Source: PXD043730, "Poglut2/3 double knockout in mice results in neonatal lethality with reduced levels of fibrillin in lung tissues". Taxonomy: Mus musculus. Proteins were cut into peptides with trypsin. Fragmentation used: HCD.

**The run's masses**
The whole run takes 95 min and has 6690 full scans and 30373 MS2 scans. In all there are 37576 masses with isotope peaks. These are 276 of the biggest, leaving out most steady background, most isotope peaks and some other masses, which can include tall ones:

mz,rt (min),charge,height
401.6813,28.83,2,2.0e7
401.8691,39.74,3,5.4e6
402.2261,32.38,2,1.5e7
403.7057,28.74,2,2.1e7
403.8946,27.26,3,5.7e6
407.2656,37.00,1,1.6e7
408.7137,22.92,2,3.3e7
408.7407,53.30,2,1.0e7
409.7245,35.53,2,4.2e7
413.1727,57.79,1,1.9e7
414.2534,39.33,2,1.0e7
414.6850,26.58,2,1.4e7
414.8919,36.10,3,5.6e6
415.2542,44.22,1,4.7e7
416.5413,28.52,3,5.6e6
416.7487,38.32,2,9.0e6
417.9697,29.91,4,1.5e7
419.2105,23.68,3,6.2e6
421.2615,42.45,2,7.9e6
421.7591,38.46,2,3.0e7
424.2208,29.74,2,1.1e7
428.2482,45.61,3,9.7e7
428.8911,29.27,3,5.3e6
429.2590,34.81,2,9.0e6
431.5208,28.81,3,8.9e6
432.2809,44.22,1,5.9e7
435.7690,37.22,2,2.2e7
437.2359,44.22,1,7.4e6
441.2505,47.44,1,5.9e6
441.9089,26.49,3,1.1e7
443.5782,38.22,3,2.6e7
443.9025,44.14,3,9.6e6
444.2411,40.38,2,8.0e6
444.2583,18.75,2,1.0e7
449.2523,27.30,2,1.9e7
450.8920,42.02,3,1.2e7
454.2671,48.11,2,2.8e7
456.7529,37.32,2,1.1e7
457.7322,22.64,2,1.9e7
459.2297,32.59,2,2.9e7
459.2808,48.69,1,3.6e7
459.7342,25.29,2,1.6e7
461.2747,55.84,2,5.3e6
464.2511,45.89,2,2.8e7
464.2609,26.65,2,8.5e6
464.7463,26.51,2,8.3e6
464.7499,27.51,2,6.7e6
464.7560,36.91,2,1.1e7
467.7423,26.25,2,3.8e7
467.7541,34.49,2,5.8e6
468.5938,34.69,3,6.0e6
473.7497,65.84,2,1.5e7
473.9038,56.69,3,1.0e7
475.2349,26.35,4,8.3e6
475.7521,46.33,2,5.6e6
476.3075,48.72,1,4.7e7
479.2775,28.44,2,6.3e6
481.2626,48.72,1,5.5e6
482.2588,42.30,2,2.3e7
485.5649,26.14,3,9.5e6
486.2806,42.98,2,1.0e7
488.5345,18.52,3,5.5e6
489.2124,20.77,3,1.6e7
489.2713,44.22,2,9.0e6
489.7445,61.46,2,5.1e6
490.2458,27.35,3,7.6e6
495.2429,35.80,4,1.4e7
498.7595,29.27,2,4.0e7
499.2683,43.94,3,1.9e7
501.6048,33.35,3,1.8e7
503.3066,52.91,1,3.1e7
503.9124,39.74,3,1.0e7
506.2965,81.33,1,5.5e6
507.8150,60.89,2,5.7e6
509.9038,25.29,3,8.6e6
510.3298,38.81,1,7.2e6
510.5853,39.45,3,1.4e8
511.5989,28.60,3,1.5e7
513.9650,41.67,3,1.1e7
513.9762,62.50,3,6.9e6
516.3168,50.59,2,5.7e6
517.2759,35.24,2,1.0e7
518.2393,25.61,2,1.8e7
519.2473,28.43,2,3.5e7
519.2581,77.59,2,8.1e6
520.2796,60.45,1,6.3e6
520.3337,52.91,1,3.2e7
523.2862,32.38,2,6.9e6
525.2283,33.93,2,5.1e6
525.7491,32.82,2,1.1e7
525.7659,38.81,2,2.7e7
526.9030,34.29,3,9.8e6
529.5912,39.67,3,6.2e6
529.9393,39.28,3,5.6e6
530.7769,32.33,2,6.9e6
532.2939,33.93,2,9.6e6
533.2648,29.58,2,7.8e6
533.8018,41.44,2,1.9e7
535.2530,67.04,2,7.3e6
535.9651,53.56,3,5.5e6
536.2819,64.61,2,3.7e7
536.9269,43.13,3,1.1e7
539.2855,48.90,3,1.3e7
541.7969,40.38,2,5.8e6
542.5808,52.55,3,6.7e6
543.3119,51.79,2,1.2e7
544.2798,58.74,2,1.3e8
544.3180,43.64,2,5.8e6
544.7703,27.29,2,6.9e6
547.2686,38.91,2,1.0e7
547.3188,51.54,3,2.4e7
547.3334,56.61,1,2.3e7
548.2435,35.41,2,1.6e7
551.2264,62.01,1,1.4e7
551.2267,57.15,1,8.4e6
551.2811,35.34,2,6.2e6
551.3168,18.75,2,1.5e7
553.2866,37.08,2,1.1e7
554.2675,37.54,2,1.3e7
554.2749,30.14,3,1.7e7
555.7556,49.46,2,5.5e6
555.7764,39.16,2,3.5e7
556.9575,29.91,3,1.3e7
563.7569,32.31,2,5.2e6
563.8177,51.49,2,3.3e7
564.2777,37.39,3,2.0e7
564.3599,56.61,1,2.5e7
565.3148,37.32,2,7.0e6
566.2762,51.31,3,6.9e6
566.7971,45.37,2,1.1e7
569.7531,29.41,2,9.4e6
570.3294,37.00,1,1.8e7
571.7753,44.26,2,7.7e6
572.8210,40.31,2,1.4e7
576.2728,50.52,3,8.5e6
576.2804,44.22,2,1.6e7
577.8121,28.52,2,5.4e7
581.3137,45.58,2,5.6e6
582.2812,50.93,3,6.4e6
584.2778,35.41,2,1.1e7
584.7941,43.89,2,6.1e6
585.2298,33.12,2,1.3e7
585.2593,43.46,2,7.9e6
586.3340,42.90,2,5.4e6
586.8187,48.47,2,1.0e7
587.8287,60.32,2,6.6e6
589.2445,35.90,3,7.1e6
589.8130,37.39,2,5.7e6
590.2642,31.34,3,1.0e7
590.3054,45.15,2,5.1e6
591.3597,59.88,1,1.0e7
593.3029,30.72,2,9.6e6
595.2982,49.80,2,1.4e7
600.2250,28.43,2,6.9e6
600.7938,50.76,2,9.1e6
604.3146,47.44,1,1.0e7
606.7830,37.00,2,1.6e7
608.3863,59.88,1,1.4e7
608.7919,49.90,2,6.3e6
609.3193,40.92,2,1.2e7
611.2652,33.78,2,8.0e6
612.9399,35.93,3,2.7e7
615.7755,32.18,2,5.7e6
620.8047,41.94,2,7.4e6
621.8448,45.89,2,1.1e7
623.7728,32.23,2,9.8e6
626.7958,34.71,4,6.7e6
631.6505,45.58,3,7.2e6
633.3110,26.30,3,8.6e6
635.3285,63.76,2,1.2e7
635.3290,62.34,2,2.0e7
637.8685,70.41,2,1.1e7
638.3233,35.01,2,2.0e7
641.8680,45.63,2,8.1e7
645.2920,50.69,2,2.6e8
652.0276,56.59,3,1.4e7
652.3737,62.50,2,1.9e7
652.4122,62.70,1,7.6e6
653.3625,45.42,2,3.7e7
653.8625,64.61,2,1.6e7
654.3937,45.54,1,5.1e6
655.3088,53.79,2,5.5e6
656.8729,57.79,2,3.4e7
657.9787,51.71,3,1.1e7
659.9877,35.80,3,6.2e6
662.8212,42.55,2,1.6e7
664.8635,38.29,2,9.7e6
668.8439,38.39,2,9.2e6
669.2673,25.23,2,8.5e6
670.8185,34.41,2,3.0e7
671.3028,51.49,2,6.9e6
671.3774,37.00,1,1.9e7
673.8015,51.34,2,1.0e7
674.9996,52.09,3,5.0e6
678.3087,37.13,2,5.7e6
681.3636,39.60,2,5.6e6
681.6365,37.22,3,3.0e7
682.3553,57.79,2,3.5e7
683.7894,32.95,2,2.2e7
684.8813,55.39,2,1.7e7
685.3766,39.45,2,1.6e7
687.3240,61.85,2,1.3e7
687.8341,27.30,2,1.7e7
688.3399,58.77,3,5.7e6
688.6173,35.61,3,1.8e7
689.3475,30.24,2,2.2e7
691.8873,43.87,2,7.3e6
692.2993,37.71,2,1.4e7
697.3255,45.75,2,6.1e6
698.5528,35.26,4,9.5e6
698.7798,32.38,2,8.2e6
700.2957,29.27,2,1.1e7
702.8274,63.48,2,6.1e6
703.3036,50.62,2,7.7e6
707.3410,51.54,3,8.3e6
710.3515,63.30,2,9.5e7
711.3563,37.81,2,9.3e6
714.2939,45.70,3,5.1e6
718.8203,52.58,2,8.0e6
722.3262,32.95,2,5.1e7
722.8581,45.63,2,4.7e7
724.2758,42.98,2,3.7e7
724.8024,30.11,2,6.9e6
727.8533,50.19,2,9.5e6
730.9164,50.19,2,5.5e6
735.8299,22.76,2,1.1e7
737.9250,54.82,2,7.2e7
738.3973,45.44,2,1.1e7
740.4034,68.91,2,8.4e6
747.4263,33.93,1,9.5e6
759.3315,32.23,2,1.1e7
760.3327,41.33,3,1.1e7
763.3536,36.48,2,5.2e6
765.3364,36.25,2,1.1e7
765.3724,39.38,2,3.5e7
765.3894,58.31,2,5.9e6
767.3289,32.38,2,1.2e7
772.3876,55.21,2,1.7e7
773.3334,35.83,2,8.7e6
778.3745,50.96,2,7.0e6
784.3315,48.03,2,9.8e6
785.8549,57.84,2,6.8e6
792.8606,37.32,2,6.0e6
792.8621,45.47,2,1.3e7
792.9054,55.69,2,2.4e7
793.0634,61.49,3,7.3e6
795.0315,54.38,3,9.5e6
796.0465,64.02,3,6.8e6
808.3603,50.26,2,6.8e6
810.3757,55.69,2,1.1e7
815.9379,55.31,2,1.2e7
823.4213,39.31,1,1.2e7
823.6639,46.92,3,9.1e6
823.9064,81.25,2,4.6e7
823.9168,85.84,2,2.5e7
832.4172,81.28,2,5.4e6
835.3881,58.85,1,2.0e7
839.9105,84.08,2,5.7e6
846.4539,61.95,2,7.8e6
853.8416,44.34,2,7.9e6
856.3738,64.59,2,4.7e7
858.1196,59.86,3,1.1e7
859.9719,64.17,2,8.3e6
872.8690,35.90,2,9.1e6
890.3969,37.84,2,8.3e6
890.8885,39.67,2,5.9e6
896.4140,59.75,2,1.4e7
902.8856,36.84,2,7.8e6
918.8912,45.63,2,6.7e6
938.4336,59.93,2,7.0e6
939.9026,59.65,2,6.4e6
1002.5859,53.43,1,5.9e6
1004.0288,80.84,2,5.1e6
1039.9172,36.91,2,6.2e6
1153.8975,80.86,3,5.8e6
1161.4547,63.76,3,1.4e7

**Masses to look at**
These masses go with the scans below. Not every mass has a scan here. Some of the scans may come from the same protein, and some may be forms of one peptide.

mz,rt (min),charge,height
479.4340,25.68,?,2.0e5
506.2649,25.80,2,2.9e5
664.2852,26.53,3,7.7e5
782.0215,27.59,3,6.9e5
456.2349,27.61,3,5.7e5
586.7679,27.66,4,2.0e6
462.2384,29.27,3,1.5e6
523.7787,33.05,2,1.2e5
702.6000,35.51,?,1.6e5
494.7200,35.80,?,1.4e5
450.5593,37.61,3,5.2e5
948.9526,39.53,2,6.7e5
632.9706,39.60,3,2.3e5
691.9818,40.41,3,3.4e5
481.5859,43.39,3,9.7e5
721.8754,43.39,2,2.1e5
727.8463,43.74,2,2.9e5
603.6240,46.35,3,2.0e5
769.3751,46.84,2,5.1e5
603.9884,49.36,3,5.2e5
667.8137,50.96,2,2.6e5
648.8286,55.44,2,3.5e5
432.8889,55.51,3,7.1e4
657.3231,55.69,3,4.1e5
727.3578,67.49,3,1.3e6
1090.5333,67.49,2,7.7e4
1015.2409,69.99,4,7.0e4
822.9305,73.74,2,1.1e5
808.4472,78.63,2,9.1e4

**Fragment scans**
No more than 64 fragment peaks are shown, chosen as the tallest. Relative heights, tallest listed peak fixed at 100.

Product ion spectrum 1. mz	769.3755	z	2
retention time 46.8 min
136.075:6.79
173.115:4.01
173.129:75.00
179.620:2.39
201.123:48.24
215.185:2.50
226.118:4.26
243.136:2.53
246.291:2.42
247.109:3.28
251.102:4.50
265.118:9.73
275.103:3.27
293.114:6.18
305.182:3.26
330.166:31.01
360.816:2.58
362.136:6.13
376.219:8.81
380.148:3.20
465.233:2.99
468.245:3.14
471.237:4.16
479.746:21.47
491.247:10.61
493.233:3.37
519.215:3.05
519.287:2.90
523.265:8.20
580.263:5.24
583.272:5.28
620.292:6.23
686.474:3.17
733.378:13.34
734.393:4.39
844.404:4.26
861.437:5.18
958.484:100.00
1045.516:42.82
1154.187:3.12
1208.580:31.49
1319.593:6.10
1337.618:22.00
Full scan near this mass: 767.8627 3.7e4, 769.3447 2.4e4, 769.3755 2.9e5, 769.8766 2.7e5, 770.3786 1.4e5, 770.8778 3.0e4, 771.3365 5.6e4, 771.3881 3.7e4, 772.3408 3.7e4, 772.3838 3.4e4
Interpreted peaks: 136.075 Y immonium; 173.129 a2; 201.123 b2; 226.118 int(PQ); 243.136 int(IE); 251.102 int(YS); 265.118 int(EY-28); 275.103 int(EY-18); 293.114 int(EY); 305.182 y3; 330.166 b3; 362.136 int(EYS-18); 376.219 y4; 380.148 int(EYS); 465.233 a4; 468.245 int(PQLE); 471.237 y9-17^2+; 479.746 y9^2+; 491.247 y5; 493.233 b4; 523.265 y10^2+; 580.263 b5; 583.272 int(PQLED); 620.292 y6; 733.378 y7; 844.404 y8-17; 861.437 y8; 958.484 y9; 1045.516 y10; 1208.580 y11; 1337.618 y12
Candidate peptides:
  SIEYSPQLEDASAK | 99%
From: Basement membrane-specific heparan sulfate proteoglycan core protein (Hspg2, Q05793)

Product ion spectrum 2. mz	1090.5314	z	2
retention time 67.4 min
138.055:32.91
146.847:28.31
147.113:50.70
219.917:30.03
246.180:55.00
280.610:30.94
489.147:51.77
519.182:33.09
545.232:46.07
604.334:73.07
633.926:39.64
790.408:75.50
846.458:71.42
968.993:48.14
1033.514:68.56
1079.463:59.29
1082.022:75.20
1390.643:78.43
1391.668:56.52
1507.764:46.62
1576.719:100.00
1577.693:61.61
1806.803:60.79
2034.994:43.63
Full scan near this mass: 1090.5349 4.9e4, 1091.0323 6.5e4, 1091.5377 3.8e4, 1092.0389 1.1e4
Interpreted peaks: 147.113 y1; 246.180 y2; 489.147 b4; 545.232 int(WTEQ); 604.334 y5; 790.408 y6; 846.458 y14^2+; 1079.463 b9; 1082.022 precursor-17^2+; 1390.643 b12; 1507.764 y12; 1576.719 b13; 1806.803 b15
Candidate peptides:
  DEEDIASRYPTLWTEQVK | 90%
From: SPARC-related modular calcium-binding protein 2 (Smoc2, Q8CD91)

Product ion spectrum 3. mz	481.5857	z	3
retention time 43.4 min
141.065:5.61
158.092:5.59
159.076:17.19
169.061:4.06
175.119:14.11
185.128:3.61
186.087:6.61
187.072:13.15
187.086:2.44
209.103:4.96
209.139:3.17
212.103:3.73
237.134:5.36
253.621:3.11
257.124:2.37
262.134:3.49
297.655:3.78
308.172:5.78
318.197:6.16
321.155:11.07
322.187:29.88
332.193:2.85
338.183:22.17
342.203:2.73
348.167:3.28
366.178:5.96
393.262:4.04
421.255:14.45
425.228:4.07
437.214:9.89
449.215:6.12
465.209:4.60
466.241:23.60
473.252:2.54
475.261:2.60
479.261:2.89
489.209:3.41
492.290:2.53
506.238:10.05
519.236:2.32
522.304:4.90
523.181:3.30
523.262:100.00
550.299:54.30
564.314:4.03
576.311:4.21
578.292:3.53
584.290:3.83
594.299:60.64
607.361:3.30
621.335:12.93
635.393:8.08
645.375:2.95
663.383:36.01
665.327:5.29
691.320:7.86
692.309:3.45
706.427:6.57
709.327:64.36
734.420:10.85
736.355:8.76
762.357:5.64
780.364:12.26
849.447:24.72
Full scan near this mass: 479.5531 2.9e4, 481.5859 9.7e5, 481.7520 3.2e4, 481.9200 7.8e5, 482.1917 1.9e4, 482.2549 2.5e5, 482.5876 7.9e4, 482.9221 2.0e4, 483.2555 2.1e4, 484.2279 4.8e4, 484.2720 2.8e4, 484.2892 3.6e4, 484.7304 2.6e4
Interpreted peaks: 158.092 y1-17; 159.076 int(AD-28); 175.119 y1; 185.128 b2; 186.087 int(GQ); 187.072 int(AD); 209.103 int(AH); 209.139 int(HV-28); 237.134 int(HV); 253.621 y4-17^2+; 257.124 int(AGQ); 262.134 y4^2+; 297.655 y5^2+; 308.172 int(AHV); 321.155 y2-17; 322.187 b3; 332.193 b6^2+; 338.183 y2; 342.203 int(VEL); 348.167 int(HVE-18); 366.178 int(HVE); 393.262 a4; 421.255 b4; 425.228 b8^2+; 437.214 int(AHVE); 449.215 y3-17; 466.241 y3; 479.261 int(HVEL); 506.238 y4-17; 522.304 a5; 523.262 y4; 550.299 b5; 594.299 y5; 645.375 b6-18; 663.383 b6; 665.327 y12^2+; 691.320 y6-18; 706.427 a7; 709.327 y6; 734.420 b7; 762.357 y7-18; 780.364 y7; 849.447 b8
Candidate peptides:
  IAHVELADAGQYR | 99%
From: Basement membrane-specific heparan sulfate proteoglycan core protein (Hspg2, Q05793)

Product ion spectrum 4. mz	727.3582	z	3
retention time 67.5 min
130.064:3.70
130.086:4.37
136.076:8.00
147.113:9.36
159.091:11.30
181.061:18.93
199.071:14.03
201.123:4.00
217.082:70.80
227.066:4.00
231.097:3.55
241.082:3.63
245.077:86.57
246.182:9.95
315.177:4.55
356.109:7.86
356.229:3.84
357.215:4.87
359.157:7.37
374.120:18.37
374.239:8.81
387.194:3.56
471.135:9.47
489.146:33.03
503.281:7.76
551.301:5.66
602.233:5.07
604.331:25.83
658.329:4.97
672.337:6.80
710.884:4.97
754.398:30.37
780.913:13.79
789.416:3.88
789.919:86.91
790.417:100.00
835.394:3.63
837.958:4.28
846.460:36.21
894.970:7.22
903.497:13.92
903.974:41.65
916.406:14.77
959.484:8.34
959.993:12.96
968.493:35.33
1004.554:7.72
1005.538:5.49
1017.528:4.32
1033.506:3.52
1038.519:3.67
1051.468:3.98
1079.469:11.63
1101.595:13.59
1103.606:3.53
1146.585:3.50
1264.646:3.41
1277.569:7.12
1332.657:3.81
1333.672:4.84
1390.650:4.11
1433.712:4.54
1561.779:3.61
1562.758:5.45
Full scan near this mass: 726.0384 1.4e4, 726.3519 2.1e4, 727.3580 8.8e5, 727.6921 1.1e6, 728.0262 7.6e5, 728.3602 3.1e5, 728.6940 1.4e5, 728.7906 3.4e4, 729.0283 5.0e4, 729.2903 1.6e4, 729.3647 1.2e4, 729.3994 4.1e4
Same neutral mass as scan 2, at another charge and at about the same time. The peaks in common include scan 2's b4, b9, b12, y1, y2, y5, y6 and y14^2+.
Interpreted peaks: 130.086 y1-17; 136.076 Y immonium; 147.113 y1; 159.091 W immonium; 217.082 a2; 227.066 b2-18; 231.097 int(TE); 245.077 b2; 246.182 y2; 315.177 int(ASR); 356.109 b3-18; 356.229 y3-18; 357.215 y3-17; 359.157 int(TEQ); 374.120 b3; 374.239 y3; 387.194 y6-17^2+; 471.135 b4-18; 489.146 b4; 503.281 y4; 551.301 y9^2+; 602.233 b5; 604.331 y5; 710.884 y11^2+; 754.398 y12^2+; 780.913 y13-18^2+; 789.919 y13^2+; 790.417 y6; 846.460 y14^2+; 894.970 y15-18^2+; 903.497 y7; 903.974 y15^2+; 916.406 b8; 959.484 y16-18^2+; 959.993 y16-18^2+ 13C; 968.493 y16^2+; 1051.468 a9; 1079.469 b9; 1101.595 y9; 1277.569 b11; 1390.650 b12
Candidate peptides:
  DEEDIASRYPTLWTEQVK | 99%
From: SPARC-related modular calcium-binding protein 2 (Smoc2, Q8CD91)

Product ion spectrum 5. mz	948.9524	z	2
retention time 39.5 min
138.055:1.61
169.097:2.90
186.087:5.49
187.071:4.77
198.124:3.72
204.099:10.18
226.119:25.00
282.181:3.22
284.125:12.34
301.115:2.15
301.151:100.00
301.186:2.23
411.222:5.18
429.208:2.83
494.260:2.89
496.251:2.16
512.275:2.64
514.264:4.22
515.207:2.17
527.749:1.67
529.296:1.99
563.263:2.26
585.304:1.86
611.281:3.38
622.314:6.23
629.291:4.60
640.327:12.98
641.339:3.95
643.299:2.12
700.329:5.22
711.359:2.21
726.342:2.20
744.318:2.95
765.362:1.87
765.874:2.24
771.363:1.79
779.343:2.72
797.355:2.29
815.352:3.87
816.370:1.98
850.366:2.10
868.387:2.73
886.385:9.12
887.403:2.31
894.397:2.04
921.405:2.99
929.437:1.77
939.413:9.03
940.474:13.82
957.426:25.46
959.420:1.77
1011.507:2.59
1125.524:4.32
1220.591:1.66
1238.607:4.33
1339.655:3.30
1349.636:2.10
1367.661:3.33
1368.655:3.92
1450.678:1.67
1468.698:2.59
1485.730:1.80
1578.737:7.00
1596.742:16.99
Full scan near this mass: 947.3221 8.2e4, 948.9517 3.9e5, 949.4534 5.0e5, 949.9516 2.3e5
Interpreted peaks: 169.097 int(AP); 186.087 y2-18; 187.071 b2; 198.124 int(QP-28); 204.099 y2; 226.119 int(QP); 282.181 int(PAL); 284.125 y3-17; 301.151 y3; 411.222 int(PALE); 429.208 y4; 496.251 b6-18; 512.275 int(PALET); 514.264 b6; 527.749 b12^2+; 563.263 b13^2+; 611.281 b7-18; 629.291 b7; 640.327 int(PALETQ); 726.342 b16-17^2+; 744.318 b8; 797.355 b9-18; 815.352 b9; 868.387 b10-18; 886.385 b10; 929.437 a11; 939.413 b11-18; 940.474 y9; 957.426 b11; 1011.507 y10; 1125.524 b13; 1220.591 b14-18; 1238.607 b14; 1339.655 a15; 1349.636 b15-18; 1367.661 b15; 1368.655 b15 13C; 1450.678 b16-18; 1468.698 b16; 1578.737 b17-18; 1596.742 b17
Candidate peptides:
  EGAGKADDAAAPALETQPQG | 99%
From: SPARC-related modular calcium-binding protein 2 (Smoc2, Q8CD91)

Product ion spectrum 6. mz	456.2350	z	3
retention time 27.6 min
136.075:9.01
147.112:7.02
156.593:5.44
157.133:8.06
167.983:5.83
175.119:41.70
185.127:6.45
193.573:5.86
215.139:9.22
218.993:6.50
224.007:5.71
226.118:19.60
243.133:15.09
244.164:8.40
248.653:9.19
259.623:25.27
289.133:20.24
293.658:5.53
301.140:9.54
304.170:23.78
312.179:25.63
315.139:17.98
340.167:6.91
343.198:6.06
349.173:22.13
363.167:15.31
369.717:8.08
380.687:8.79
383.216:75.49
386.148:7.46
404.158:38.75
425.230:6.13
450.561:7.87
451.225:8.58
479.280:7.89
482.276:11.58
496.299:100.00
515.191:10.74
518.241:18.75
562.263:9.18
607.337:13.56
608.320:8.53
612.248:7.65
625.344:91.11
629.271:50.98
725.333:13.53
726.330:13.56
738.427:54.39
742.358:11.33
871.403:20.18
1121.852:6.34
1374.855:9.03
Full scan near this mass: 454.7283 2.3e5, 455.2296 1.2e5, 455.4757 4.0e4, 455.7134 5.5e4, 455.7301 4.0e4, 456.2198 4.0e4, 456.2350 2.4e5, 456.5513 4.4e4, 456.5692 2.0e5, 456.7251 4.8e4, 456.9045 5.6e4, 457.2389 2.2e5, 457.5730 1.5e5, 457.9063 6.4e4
Interpreted peaks: 156.593 y2^2+; 157.133 int(IA-28); 175.119 y1; 185.127 int(IA); 215.139 int(LE-28); 226.118 int(PQ); 243.133 int(LE); 248.653 y4^2+; 289.133 b2; 304.170 y5-18^2+; 312.179 y2; 315.139 b5^2+; 363.167 b6-17^2+; 369.717 y6^2+; 383.216 y3; 386.148 b3-18; 404.158 b3; 425.230 y7-17^2+; 450.561 precursor-17^3+; 482.276 y8^2+; 496.299 y4; 607.337 y5-18; 608.320 y5-17; 612.248 b5-17; 625.344 y5; 629.271 b5; 725.333 b6-17; 738.427 y6; 742.358 b6; 871.403 b7
Candidate peptides:
  C[+57.0215]KDPQLEIAHR | 99%
From: SPARC-related modular calcium-binding protein 2 (Smoc2, Q8CD91)

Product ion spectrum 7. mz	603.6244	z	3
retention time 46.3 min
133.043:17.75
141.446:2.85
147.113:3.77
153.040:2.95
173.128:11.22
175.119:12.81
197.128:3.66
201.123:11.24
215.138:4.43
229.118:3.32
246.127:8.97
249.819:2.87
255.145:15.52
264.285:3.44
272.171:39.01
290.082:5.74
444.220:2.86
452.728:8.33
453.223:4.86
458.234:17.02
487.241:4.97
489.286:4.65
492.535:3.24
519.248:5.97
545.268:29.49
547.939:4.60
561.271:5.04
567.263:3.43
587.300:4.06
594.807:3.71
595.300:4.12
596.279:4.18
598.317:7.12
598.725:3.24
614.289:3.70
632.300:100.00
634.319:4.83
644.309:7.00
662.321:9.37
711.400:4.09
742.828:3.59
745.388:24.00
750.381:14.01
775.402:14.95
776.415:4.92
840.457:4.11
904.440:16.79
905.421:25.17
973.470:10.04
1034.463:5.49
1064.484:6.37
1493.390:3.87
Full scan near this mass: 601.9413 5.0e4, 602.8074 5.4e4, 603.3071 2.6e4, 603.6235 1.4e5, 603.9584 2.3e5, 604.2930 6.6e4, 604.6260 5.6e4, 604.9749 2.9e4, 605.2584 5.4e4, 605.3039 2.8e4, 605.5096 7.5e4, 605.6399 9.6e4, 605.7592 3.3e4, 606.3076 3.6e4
Interpreted peaks: 133.043 C(cam) immonium; 173.128 int(IS-28); 175.119 y1; 197.128 int(IT-18); 201.123 int(IS); 215.138 int(IT); 229.118 int(DI); 255.145 y2-17; 272.171 y2; 290.082 int(EC[+57.0215]); 444.220 b8-17^2+; 452.728 b8^2+; 458.234 y4; 545.268 y5; 561.271 b5; 598.317 b6-64; 614.289 y6-18; 632.300 y6; 634.319 a6; 644.309 b6-18; 662.321 b6; 711.400 b7-64; 745.388 y7; 775.402 b7; 904.440 b8; 905.421 y8; 1034.463 y9; 1064.484 b9
Candidate peptides:
  M[+15.9949]GKDITLEC[+57.0215]ISSGEPR | 99%
From: Basement membrane-specific heparan sulfate proteoglycan core protein (Hspg2, Q05793)

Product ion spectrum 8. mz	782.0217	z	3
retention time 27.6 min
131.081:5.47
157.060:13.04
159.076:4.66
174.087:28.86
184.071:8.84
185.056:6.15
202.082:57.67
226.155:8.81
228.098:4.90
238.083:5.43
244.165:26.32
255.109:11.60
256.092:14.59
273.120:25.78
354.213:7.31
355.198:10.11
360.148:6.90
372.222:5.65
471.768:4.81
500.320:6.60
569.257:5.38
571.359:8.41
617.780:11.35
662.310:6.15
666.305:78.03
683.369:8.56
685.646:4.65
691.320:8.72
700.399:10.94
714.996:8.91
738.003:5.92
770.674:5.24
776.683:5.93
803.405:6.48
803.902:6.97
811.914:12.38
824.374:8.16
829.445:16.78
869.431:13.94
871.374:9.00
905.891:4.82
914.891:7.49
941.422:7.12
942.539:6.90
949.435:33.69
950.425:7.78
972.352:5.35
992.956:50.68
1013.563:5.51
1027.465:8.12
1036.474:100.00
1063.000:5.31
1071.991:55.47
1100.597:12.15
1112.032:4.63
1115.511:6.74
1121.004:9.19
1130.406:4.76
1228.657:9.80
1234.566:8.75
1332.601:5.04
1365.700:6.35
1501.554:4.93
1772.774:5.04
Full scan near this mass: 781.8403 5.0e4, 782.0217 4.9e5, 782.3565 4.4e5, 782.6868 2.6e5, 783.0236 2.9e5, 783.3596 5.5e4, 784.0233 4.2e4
Interpreted peaks: 131.081 int(SA-28); 159.076 int(SA); 174.087 a2; 184.071 b2-18; 185.056 b2-17; 202.082 b2; 226.155 y2-18; 244.165 y2; 255.109 b3-18; 256.092 b3-17; 273.120 b3; 354.213 y3-18; 355.198 y3-17; 360.148 b4; 372.222 y3; 471.768 y8^2+; 500.320 y4; 571.359 y5; 683.369 y12^2+; 691.320 y18^3+; 700.399 y6; 714.996 y19^3+; 803.405 y14-17^2+; 803.902 y14-17^2+ 13C; 811.914 y14^2+; 829.445 y7; 869.431 y15^2+; 942.539 y8; 949.435 y16^2+; 992.956 y17^2+; 1013.563 y9; 1027.465 y18-18^2+; 1036.474 y18^2+; 1063.000 y19-18^2+; 1071.991 y19^2+; 1100.597 y10; 1115.511 y20^2+; 1228.657 y11; 1365.700 y12
Candidate peptides:
  NSASSC[+57.0215]DQEHQSALEEAKQPK | 99%
From: SPARC-related modular calcium-binding protein 2 (Smoc2, Q8CD91)

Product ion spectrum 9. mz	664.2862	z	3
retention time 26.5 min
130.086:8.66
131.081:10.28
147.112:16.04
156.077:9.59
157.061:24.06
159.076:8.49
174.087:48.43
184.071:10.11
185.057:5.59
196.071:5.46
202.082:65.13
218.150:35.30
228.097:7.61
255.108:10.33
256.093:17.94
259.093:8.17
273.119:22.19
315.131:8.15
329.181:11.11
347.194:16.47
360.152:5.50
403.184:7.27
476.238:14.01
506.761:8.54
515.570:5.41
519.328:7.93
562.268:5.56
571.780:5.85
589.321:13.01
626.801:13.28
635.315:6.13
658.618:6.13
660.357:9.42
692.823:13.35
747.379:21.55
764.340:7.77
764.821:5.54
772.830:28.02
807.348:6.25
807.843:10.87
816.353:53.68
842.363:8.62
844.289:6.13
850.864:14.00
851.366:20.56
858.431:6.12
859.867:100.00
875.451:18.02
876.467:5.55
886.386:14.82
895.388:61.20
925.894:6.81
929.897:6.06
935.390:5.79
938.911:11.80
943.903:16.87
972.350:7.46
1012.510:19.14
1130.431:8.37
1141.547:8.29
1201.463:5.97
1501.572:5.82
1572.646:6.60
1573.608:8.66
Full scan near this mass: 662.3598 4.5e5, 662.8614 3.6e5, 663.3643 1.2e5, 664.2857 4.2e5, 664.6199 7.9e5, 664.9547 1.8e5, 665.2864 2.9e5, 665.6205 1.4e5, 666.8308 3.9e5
Compared with scan 8, this peptide measures about 353.21 Da lighter. Recurring here: that scan's b2, b3 and b4. Moved by the same mass: that scan's y4 to 147.112 (y1 here), y5 to 218.150 (y2 here), y6 to 347.194 (y3 here), y7 to 476.238 (y4 here), y8 to 589.321 (y5 here).
Interpreted peaks: 130.086 y1-17; 131.081 int(SA-28); 147.112 y1; 159.076 int(SA); 174.087 a2; 184.071 b2-18; 185.057 b2-17; 202.082 b2; 218.150 y2; 255.108 b3-18; 256.093 b3-17; 259.093 int(EE); 273.119 b3; 329.181 y3-18; 347.194 y3; 360.152 b4; 476.238 y4; 506.761 y9^2+; 562.268 y10-18^2+; 589.321 y5; 626.801 y11-17^2+; 635.315 y11^2+; 658.618 precursor-17^3+; 660.357 y6; 692.823 y12^2+; 747.379 y7; 772.830 y13^2+; 807.348 y14-18^2+; 807.843 y14-17^2+; 816.353 y14^2+; 850.864 y15-18^2+; 851.366 y15-17^2+; 858.431 y8-17; 859.867 y15^2+; 875.451 y8; 886.386 y16-18^2+; 895.388 y16^2+; 929.897 y17-18^2+; 938.911 y17^2+; 1012.510 y9; 1141.547 y10
Candidate peptides:
  NSASSC[+57.0215]DQEHQSALEEAK | 99%
From: SPARC-related modular calcium-binding protein 2 (Smoc2, Q8CD91)

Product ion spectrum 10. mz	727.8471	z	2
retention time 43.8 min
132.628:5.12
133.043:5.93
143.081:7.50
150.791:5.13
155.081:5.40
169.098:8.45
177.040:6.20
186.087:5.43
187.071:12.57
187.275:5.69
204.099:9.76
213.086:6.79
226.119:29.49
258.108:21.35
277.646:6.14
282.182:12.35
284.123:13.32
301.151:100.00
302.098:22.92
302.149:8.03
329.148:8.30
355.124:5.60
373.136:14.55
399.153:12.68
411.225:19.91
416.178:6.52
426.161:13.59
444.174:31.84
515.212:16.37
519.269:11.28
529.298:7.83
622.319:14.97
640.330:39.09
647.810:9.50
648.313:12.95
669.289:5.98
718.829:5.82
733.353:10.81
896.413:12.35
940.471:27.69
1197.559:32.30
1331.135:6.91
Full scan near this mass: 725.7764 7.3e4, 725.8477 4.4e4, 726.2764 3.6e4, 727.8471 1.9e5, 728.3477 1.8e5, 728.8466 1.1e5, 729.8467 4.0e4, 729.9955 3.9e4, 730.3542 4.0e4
Against scan 5, the neutral mass is about 442.21 Da lighter. Recurring here: scan 5's y2, y3 and y9. Shifted by that mass: scan 5's b9 to 373.136 (b4 here), b10 to 444.174 (b5 here), b11 to 515.212 (b6 here).
Interpreted peaks: 143.081 int(AA); 169.098 int(AP); 186.087 y2-18; 187.071 b2; 204.099 y2; 226.119 int(QP); 258.108 int(DAA); 282.182 int(PAL); 284.123 y3-17; 301.151 y3; 302.098 b3; 329.148 int(DAAA); 355.124 b4-18; 373.136 b4; 411.225 int(PALE); 416.178 a5; 426.161 b5-18; 444.174 b5; 515.212 b6; 640.330 int(PALETQ); 718.829 precursor-18^2+; 940.471 y9
Candidate peptides:
  ADDAAAPALETQPQG | 90%
From: SPARC-related modular calcium-binding protein 2 (Smoc2, Q8CD91)

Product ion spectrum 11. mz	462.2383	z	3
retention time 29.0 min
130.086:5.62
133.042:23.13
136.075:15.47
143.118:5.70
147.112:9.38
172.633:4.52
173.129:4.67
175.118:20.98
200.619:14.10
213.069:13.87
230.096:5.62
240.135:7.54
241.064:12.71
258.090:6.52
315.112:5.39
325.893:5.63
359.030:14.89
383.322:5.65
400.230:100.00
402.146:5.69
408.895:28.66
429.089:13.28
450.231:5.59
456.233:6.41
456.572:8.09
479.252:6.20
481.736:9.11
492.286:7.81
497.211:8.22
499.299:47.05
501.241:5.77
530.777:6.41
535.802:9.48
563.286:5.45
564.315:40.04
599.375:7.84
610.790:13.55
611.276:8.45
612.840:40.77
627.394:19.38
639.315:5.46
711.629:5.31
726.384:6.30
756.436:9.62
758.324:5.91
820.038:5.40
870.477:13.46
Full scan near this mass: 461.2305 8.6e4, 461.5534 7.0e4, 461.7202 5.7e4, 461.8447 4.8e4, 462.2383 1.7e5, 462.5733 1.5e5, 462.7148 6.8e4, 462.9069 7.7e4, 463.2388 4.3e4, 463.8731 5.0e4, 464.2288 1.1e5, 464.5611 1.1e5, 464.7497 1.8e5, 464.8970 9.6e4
Interpreted peaks: 133.042 a1; 175.118 y1; 200.619 y3^2+; 230.096 a2; 258.090 b2; 315.112 b3; 400.230 y3; 402.146 b4; 408.895 y11^3+; 456.233 precursor-18^3+; 456.572 precursor-18^3+ 13C; 492.286 y8^2+; 499.299 y4; 535.802 y9^2+; 564.315 y10^2+; 612.840 y11^2+; 627.394 y5; 756.436 y6; 870.477 y7
Candidate peptides:
  C[+57.0215]PGSINEKVPQR | 99%
From: SPARC-related modular calcium-binding protein 2 (Smoc2, Q8CD91)

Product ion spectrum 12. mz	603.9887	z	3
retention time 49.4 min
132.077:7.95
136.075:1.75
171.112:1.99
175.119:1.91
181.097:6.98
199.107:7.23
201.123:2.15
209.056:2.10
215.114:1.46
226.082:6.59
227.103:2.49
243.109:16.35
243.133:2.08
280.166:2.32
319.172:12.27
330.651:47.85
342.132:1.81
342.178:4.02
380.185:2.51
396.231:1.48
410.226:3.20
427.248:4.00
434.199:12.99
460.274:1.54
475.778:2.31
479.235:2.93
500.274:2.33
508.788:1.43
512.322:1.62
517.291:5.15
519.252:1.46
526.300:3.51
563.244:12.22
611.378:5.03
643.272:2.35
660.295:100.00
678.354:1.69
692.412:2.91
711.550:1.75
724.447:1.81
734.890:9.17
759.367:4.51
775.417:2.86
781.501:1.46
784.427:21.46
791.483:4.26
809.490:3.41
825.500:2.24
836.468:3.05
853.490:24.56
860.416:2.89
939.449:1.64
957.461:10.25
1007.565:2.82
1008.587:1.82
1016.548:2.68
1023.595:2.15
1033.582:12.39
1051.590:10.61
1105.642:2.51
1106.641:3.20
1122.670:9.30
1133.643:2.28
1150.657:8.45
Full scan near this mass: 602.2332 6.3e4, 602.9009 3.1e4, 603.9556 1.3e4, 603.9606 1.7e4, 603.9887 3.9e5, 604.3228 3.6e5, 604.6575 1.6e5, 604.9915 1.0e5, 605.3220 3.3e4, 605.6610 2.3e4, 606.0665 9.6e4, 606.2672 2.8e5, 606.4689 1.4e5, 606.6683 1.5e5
Interpreted peaks: 171.112 int(PT-28); 175.119 y1; 181.097 int(PT-18); 199.107 int(PT); 201.123 int(TV); 215.114 a2; 226.082 b2-17; 227.103 int(EP); 243.109 b2; 243.133 int(LE); 319.172 y3; 330.651 y6^2+; 342.132 int(PED); 342.178 b3; 380.185 y7^2+; 427.248 b7^2+; 434.199 y4; 475.778 b8^2+; 479.235 y9^2+; 512.322 int(LRLE); 517.291 b9-18^2+; 526.300 b9^2+; 563.244 y5; 643.272 y6-17; 660.295 y6; 678.354 y12^2+; 724.447 b6; 734.890 y13^2+; 759.367 y7; 775.417 y14-18^2+; 784.427 y14^2+; 825.500 a7; 836.468 b7-17; 853.490 b7; 860.416 y8; 939.449 y9-18; 957.461 y9; 1023.595 a9; 1033.582 b9-18; 1051.590 b9; 1122.670 a10; 1133.643 b10-17; 1150.657 b10
Candidate peptides:
  NQVLRLEPTVPEDSGR | 99%
From: a variant or close relative of Basement membrane-specific heparan sulfate proteoglycan core protein (Hspg2, Q05793)

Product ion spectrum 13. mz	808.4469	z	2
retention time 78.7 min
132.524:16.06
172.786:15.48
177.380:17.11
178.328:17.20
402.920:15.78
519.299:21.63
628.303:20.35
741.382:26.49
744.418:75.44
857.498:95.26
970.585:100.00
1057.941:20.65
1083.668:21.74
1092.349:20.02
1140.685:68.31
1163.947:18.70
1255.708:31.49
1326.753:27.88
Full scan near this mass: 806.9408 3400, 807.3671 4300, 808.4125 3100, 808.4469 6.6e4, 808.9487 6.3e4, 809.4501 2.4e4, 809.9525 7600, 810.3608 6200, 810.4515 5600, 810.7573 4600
Interpreted peaks: 628.303 b7-18; 741.382 b8-18; 744.418 y6; 857.498 y7; 970.585 y8; 1083.668 y9; 1140.685 y10; 1255.708 y11; 1326.753 y12
Candidate peptides:
  TSTADGLLLWQGVVR | 99%
From: Basement membrane-specific heparan sulfate proteoglycan core protein (Hspg2, Q05793)

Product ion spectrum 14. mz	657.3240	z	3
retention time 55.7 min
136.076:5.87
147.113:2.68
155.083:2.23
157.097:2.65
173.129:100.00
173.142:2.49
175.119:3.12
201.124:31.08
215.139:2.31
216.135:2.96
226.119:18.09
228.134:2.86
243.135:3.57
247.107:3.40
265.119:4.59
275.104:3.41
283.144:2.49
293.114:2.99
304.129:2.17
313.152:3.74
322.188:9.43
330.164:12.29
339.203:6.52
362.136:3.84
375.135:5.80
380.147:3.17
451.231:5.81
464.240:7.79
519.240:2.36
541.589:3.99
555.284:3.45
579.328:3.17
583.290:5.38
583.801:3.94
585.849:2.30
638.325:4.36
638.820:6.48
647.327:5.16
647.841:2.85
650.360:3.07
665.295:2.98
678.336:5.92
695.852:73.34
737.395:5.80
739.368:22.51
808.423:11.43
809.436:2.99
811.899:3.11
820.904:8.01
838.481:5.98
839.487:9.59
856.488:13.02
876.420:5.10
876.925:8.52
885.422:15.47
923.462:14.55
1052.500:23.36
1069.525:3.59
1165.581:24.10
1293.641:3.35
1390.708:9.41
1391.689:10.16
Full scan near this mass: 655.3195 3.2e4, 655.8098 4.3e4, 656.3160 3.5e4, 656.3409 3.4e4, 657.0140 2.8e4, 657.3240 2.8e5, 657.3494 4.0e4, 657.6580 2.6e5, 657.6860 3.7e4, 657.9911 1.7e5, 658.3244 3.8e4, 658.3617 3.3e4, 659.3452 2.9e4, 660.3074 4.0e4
Against scan 1, this peptide measures about 432.21 Da heavier. Shared peaks include scan 1's b2 and b3. Moved by the same mass: scan 1's y3 to 737.395 (y6 here), y4 to 808.423 (y7 here), y5 to 923.462 (y8 here), y6 to 1052.500 (y9 here), y7 to 1165.581 (y10 here).
Interpreted peaks: 136.076 Y immonium; 173.129 a2; 175.119 y1; 201.124 b2; 215.139 int(IE-28); 226.119 y3^2+; 243.135 int(IE); 265.119 int(EY-28); 275.104 int(EY-18); 293.114 int(EY); 313.152 int(SPQ); 322.188 y2; 330.164 b3; 339.203 int(PQL); 362.136 int(EYS-18); 380.147 int(EYS); 451.231 y3; 579.328 y4; 583.290 y10^2+; 638.325 y11-18^2+; 638.820 y11-17^2+; 647.327 y11^2+; 650.360 y5; 695.852 y12^2+; 737.395 y6; 739.368 y13^2+; 808.423 y7; 811.899 y14-18^2+; 820.904 y14^2+; 876.420 y15-18^2+; 876.925 y15-18^2+ 13C; 885.422 y15^2+; 923.462 y8; 1052.500 y9; 1165.581 y10; 1293.641 y11; 1390.708 y12
Candidate peptides:
  SIEYSPQLEDASAKEFR | 99%
From: Basement membrane-specific heparan sulfate proteoglycan core protein (Hspg2, Q05793)

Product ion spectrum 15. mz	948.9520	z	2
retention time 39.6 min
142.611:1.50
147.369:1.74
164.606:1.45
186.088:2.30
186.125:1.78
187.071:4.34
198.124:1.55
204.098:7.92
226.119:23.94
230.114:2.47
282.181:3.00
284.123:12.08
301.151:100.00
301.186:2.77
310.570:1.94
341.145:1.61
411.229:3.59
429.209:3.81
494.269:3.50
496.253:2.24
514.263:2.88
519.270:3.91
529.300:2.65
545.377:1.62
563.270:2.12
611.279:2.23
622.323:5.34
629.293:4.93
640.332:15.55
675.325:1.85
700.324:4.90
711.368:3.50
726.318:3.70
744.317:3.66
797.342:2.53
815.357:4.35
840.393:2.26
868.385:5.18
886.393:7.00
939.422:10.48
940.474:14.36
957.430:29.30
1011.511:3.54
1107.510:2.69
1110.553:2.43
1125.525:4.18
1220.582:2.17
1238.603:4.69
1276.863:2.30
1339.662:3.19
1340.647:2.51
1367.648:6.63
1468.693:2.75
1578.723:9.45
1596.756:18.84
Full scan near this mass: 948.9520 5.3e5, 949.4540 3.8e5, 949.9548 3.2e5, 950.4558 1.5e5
Same precursor as scan 5 and at about the same time. Shared peaks include scan 5's b15, b16, b17, y2, y3, y4, y9 and y10.
Interpreted peaks: 186.088 y2-18; 186.125 int(GK); 187.071 b2; 198.124 int(QP-28); 204.098 y2; 226.119 int(QP); 230.114 a3; 282.181 int(PAL); 284.123 y3-17; 301.151 y3; 429.209 y4; 496.253 b6-18; 514.263 b6; 563.270 b13^2+; 611.279 b7-18; 629.293 b7; 640.332 int(PALETQ); 675.325 b15-18^2+; 744.317 b8; 797.342 b9-18; 815.357 b9; 868.385 b10-18; 886.393 b10; 939.422 b11-18; 940.474 y9; 957.430 b11; 1011.511 y10; 1107.510 b13-18; 1125.525 b13; 1220.582 b14-18; 1238.603 b14; 1367.648 b15; 1468.693 b16; 1596.756 b17
Candidate peptides:
  EGAGKADDAAAPALETQPQG | 99%
From: SPARC-related modular calcium-binding protein 2 (Smoc2, Q8CD91)

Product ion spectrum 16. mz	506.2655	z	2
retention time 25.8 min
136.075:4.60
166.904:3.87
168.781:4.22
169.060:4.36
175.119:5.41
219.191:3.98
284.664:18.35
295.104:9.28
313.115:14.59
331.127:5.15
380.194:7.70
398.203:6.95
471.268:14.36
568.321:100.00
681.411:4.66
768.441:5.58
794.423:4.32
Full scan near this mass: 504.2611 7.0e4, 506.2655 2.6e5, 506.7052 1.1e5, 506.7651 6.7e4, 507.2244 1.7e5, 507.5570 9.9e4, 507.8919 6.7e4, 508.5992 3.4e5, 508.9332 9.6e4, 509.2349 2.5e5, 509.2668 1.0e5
Interpreted peaks: 169.060 b2-18; 175.119 y1; 284.664 y5^2+; 313.115 b4-18; 331.127 b4; 471.268 y4; 568.321 y5; 681.411 y6; 768.441 y7
Candidate peptides:
  EGGSLPPQAR | 99%
From: a variant or close relative of Basement membrane-specific heparan sulfate proteoglycan core protein (Hspg2, Q05793)

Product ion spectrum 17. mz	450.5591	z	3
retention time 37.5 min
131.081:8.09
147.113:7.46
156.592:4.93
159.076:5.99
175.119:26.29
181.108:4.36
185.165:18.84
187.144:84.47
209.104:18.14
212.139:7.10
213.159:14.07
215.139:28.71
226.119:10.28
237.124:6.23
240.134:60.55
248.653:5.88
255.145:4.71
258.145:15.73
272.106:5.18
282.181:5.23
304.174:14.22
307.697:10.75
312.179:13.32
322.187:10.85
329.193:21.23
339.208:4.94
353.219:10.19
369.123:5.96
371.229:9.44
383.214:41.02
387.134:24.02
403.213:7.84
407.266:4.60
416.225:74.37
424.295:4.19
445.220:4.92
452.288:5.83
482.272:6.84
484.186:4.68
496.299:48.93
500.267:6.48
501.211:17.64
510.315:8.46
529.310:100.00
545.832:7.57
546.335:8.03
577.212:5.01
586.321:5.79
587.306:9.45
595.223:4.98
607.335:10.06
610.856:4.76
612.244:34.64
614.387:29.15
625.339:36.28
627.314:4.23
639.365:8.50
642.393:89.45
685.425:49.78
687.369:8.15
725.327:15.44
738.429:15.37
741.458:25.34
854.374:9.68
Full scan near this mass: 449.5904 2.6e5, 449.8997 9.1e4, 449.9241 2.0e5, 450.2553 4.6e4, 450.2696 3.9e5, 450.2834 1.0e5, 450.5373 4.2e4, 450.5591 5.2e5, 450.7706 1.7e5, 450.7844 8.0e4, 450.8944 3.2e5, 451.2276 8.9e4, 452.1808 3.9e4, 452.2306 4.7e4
Relative to scan 6, the neutral mass is about 17.03 Da lighter. Shared peaks include scan 6's y2, y2^2+, y3, y4, y4^2+, y5, y6 and y8^2+. Moved by the same mass: scan 6's b2 to 272.106, b3 to 387.134, b5 to 612.244, b6 to 725.327, b7 to 854.374.
Interpreted peaks: 156.592 y2^2+; 175.119 y1; 248.653 y4^2+; 272.106 b2; 304.174 y5-18^2+; 312.179 y2; 322.187 int(IAH); 369.123 b3-18; 383.214 y3; 387.134 b3; 482.272 y8^2+; 484.186 b4; 496.299 y4; 595.223 b5-17; 607.335 y5-18; 612.244 b5; 625.339 y5; 725.327 b6; 738.429 y6; 854.374 b7
Candidate peptides:
  C[+39.9949]KDPQLEIAHR | 75%
  other | 25%
From: SPARC-related modular calcium-binding protein 2 (Smoc2, Q8CD91), if the peptide is right

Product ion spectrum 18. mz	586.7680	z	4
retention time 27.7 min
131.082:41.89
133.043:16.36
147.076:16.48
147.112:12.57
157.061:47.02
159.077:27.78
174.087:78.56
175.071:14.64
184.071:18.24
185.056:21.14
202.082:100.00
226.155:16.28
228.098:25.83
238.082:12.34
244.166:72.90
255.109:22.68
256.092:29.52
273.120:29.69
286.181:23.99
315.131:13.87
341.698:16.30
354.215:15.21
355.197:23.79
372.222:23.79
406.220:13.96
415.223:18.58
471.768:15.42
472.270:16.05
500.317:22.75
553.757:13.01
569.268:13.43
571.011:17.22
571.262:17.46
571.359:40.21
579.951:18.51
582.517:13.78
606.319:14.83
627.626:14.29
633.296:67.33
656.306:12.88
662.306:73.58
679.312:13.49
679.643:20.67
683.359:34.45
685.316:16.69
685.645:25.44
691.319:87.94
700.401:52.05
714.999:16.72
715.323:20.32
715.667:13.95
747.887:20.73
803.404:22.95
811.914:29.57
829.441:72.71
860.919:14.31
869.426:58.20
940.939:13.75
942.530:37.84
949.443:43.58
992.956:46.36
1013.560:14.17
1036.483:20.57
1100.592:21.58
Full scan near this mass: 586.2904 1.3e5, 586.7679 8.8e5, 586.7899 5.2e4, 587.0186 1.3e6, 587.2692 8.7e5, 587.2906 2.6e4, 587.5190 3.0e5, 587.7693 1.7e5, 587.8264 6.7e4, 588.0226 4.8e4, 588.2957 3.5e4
The same neutral mass as scan 8, at another charge and at about the same time. Shared peaks include that scan's y12^2+, y14^2+, y15^2+, y16^2+, y17^2+, y18^2+, y18^3+ and y19^3+.
Interpreted peaks: 131.082 int(SA-28); 133.043 C(cam) immonium; 147.076 int(SS-28); 147.112 y1; 157.061 int(SS-18); 159.077 int(SA); 174.087 a2; 175.071 int(SS); 184.071 b2-18; 185.056 b2-17; 202.082 b2; 226.155 y2-18; 244.166 y2; 255.109 b3-18; 256.092 b3-17; 273.120 b3; 286.181 y5^2+; 341.698 y6-18^2+; 354.215 y3-18; 355.197 y3-17; 372.222 y3; 406.220 y7-18^2+; 415.223 y7^2+; 471.768 y8^2+; 472.270 y8^2+ 13C; 500.317 y4; 571.359 y5; 579.951 y15^3+; 582.517 precursor-17^4+; 606.319 y11-17^2+; 633.296 y16^3+; 662.306 y17^3+; 683.359 y12^2+; 691.319 y18^3+; 700.401 y6; 714.999 y19^3+; 747.887 y13^2+; 803.404 y14-17^2+; 811.914 y14^2+; 829.441 y7; 860.919 y15-17^2+; 869.426 y15^2+; 940.939 y16-17^2+; 942.530 y8; 949.443 y16^2+; 992.956 y17^2+; 1013.560 y9; 1036.483 y18^2+; 1100.592 y10
Candidate peptides:
  NSASSC[+57.0215]DQEHQSALEEAKQPK | 99%
From: SPARC-related modular calcium-binding protein 2 (Smoc2, Q8CD91)

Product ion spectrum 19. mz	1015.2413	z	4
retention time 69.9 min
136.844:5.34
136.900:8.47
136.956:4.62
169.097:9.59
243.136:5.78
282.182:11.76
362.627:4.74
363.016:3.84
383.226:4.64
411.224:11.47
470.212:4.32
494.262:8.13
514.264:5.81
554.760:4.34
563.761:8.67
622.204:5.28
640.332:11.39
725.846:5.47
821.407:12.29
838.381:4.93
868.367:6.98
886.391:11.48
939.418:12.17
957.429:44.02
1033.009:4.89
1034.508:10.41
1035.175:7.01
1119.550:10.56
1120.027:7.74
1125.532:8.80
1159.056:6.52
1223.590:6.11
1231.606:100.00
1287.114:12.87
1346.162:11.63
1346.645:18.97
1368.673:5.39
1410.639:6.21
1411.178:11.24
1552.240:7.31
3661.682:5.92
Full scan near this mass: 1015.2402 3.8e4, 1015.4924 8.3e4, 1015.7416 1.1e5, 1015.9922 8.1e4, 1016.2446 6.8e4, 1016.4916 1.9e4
Compared with scan 5, this peptide measures about 2161.05 Da heavier. Recurring here: that scan's b6, b10, b11 and b13.
Interpreted peaks: 169.097 int(AP); 243.136 y4-18^2+; 282.182 int(PAL); 411.224 int(PALE); 470.212 b11-18^2+; 494.262 y8-17^2+; 514.264 b6; 640.332 int(PALETQ); 725.846 b16-18^2+; 821.407 y21^3+; 868.367 b10-18; 886.391 b10; 939.418 b11-18; 957.429 b11; 1033.009 y17^2+; 1034.508 y27^3+; 1125.532 b13; 1231.606 y21^2+; 1287.114 y22-17^2+; 1346.162 y23^2+
Candidate peptides:
  EGAGKADDAAAPALETQPQGDEEDIASRYPTLWTEQVK | 60%
  other | 40%
From: SPARC-related modular calcium-binding protein 2 (Smoc2, Q8CD91), if the peptide is right

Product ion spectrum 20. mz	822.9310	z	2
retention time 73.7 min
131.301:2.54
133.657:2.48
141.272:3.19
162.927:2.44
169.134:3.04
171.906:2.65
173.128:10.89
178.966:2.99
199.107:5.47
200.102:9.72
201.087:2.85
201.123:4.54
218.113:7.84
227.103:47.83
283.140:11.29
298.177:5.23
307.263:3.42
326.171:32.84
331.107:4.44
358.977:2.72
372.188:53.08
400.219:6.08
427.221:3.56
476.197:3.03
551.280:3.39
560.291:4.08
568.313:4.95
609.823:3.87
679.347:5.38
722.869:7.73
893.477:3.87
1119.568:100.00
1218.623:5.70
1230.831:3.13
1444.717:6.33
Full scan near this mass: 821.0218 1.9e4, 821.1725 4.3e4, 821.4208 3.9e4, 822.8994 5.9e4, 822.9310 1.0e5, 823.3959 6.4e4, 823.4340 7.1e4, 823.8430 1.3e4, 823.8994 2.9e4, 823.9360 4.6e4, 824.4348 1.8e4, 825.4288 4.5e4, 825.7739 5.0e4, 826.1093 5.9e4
Interpreted peaks: 173.128 a2; 199.107 int(PE-28); 201.123 b2; 227.103 int(PE); 298.177 b3; 326.171 int(PEV); 427.221 b4; 551.280 y9-18^2+; 560.291 y9^2+; 609.823 y10^2+; 679.347 y5; 722.869 y12^2+; 893.477 y7; 1119.568 y9; 1218.623 y10; 1444.717 y12
Candidate peptides:
  SLPEVPETIEFEVR | 90%
From: Basement membrane-specific heparan sulfate proteoglycan core protein (Hspg2, Q05793)

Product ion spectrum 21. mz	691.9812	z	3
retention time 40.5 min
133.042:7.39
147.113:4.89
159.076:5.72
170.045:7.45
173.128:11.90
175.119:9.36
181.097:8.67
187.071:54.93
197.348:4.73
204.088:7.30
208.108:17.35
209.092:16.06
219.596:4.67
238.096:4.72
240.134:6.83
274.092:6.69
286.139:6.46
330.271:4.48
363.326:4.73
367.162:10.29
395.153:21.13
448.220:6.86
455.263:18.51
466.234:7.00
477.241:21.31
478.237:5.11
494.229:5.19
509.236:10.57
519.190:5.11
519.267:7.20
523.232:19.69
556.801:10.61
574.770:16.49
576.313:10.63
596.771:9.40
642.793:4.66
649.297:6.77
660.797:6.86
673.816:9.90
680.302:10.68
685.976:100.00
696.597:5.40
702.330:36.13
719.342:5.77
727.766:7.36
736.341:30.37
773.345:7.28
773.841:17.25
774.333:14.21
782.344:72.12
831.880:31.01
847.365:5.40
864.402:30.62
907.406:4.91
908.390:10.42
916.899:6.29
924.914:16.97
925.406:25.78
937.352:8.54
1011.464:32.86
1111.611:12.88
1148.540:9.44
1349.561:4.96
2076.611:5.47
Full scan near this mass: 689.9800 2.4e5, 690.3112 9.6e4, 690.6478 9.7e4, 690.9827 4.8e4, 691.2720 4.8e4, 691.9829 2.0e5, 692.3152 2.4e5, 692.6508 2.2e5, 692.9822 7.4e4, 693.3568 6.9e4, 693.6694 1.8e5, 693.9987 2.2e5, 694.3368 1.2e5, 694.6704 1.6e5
Interpreted peaks: 133.042 C(cam) immonium; 159.076 int(GE-28); 175.119 y1; 187.071 int(GE); 208.108 b2-18; 209.092 b2-17; 286.139 int(GEV); 395.153 b4-17; 477.241 y4; 494.229 b5-17; 523.232 b10-18^2+; 574.770 y9^2+; 576.313 y5; 596.771 b11-18^2+; 649.297 y17^3+; 660.797 b12-18^2+; 673.816 y11^2+; 685.976 precursor-18^3+; 702.330 y12^2+; 736.341 y6; 773.345 y13-18^2+; 773.841 y13-17^2+; 782.344 y13^2+; 831.880 y14^2+; 847.365 y7-17; 864.402 y7; 908.390 b9-18; 924.914 y16^2+; 1011.464 y8; 1148.540 y9
Candidate peptides:
  QPGEVC[+57.0215]GPTHFQC[+57.0215]VSTNR | 99%
From: Basement membrane-specific heparan sulfate proteoglycan core protein (Hspg2, Q05793)

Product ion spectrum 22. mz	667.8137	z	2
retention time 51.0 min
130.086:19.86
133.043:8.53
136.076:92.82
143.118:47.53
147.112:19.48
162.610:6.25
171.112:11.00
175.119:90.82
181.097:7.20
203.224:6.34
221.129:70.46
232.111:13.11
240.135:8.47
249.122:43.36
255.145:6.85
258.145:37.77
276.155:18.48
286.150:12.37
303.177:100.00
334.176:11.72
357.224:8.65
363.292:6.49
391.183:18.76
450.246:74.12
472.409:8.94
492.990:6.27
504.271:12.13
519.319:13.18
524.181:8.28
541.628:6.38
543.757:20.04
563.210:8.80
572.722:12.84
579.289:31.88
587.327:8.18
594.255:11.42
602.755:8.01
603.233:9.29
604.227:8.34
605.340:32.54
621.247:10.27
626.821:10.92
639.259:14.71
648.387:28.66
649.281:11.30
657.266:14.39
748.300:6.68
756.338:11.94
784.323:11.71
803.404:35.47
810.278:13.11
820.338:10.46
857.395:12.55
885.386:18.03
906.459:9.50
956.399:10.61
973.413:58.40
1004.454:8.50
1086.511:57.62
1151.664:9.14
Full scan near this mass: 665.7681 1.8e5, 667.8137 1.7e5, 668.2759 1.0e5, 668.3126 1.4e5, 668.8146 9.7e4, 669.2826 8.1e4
Interpreted peaks: 175.119 y1; 221.129 a2; 249.122 b2; 286.150 y2-17; 303.177 y2; 357.224 int(LSR); 450.246 y3; 543.757 y8^2+; 579.289 y4; 587.327 b5-18; 605.340 b5; 756.338 b6; 885.386 b7; 956.399 y7-17; 973.413 y7; 1086.511 y8
Candidate peptides:
  TFLSRC[+47.9847]EFQR | 90%
From: SPARC-related modular calcium-binding protein 2 (Smoc2, Q8CD91)

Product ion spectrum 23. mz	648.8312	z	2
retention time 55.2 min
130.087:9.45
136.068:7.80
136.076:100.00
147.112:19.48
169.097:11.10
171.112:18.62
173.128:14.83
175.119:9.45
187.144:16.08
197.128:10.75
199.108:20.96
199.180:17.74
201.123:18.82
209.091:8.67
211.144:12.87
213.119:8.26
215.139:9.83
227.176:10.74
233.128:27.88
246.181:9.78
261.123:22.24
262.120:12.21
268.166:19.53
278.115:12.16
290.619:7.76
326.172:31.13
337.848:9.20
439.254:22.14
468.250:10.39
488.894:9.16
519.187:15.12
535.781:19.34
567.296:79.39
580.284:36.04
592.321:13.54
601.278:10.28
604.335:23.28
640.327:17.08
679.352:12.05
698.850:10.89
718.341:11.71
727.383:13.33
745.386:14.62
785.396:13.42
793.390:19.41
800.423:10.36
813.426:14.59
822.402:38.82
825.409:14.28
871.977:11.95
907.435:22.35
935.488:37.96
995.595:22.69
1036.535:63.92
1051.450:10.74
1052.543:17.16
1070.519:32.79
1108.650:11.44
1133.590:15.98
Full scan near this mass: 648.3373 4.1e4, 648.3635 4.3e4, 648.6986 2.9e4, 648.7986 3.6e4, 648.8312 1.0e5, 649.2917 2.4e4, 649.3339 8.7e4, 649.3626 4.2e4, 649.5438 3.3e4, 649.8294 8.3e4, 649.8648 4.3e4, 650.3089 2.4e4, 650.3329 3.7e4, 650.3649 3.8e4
Compared with scan 2, the neutral mass is about 883.40 Da lighter. Shared peaks include scan 2's y1, y2 and y5.
Interpreted peaks: 130.087 y1-17; 136.076 Y immonium; 147.112 y1; 171.112 int(PT-28); 187.144 int(TL-28); 197.128 int(TL-18); 199.108 int(PT); 215.139 int(TL); 233.128 a2; 246.181 y2; 261.123 b2; 468.250 y7^2+; 567.296 y9^2+; 604.335 y5; 640.327 precursor-17^2+; 822.402 y6; 935.488 y7; 1036.535 y8; 1133.590 y9
Candidate peptides:
  YPTLW[+31.9898]TEQVK | 90%
From: SPARC-related modular calcium-binding protein 2 (Smoc2, Q8CD91)

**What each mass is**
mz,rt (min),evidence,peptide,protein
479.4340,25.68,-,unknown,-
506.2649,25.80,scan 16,EGGSLPPQAR,a variant or close relative of Hspg2
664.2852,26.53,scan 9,NSASSC[+57.0215]DQEHQSALEEAK,Smoc2
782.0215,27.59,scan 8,NSASSC[+57.0215]DQEHQSALEEAKQPK,Smoc2
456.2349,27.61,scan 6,C[+57.0215]KDPQLEIAHR,Smoc2
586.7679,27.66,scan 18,NSASSC[+57.0215]DQEHQSALEEAKQPK,Smoc2
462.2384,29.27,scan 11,C[+57.0215]PGSINEKVPQR,Smoc2
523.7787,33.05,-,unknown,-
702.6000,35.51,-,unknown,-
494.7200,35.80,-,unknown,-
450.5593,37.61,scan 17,C[+39.9949]KDPQLEIAHR (uncertain),"Smoc2, if the peptide is right"
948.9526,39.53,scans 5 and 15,EGAGKADDAAAPALETQPQG,Smoc2
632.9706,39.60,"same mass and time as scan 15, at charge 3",EGAGKADDAAAPALETQPQG,Smoc2
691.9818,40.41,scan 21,QPGEVC[+57.0215]GPTHFQC[+57.0215]VSTNR,Hspg2
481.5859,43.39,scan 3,IAHVELADAGQYR,Hspg2
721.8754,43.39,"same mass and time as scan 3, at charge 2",IAHVELADAGQYR,Hspg2
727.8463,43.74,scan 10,ADDAAAPALETQPQG,Smoc2
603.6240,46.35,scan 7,M[+15.9949]GKDITLEC[+57.0215]ISSGEPR,Hspg2
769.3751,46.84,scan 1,SIEYSPQLEDASAK,Hspg2
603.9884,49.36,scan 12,NQVLRLEPTVPEDSGR,a variant or close relative of Hspg2
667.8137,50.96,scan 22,TFLSRC[+47.9847]EFQR,Smoc2
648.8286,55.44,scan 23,YPTLW[+31.9898]TEQVK,Smoc2
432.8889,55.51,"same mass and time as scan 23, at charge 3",YPTLW[+31.9898]TEQVK,Smoc2
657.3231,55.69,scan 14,SIEYSPQLEDASAKEFR,Hspg2
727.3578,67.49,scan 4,DEEDIASRYPTLWTEQVK,Smoc2
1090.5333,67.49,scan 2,DEEDIASRYPTLWTEQVK,Smoc2
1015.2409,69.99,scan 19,EGAGKADDAAAPALETQPQGDEEDIASRYPTLWTEQVK (uncertain),"Smoc2, if the peptide is right"
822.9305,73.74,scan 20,SLPEVPETIEFEVR,Hspg2
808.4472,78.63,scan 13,TSTADGLLLWQGVVR,Hspg2

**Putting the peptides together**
- Scans 1, 3, 7, 12, 13, 14, 16, 20 and 21: 9 peptides of Basement membrane-specific heparan sulfate proteoglycan core protein (Hspg2, Q05793) or of its close relatives.
- Scans 2, 4, 5, 6, 8, 9, 10, 11, 15, 18, 22 and 23: 9 peptides of SPARC-related modular calcium-binding protein 2 (Smoc2, Q8CD91). These scans cover residues 59-68, 71-81, 153-202 and 211-231 of its 447 residues. Scans 17 and 19 may belong here too.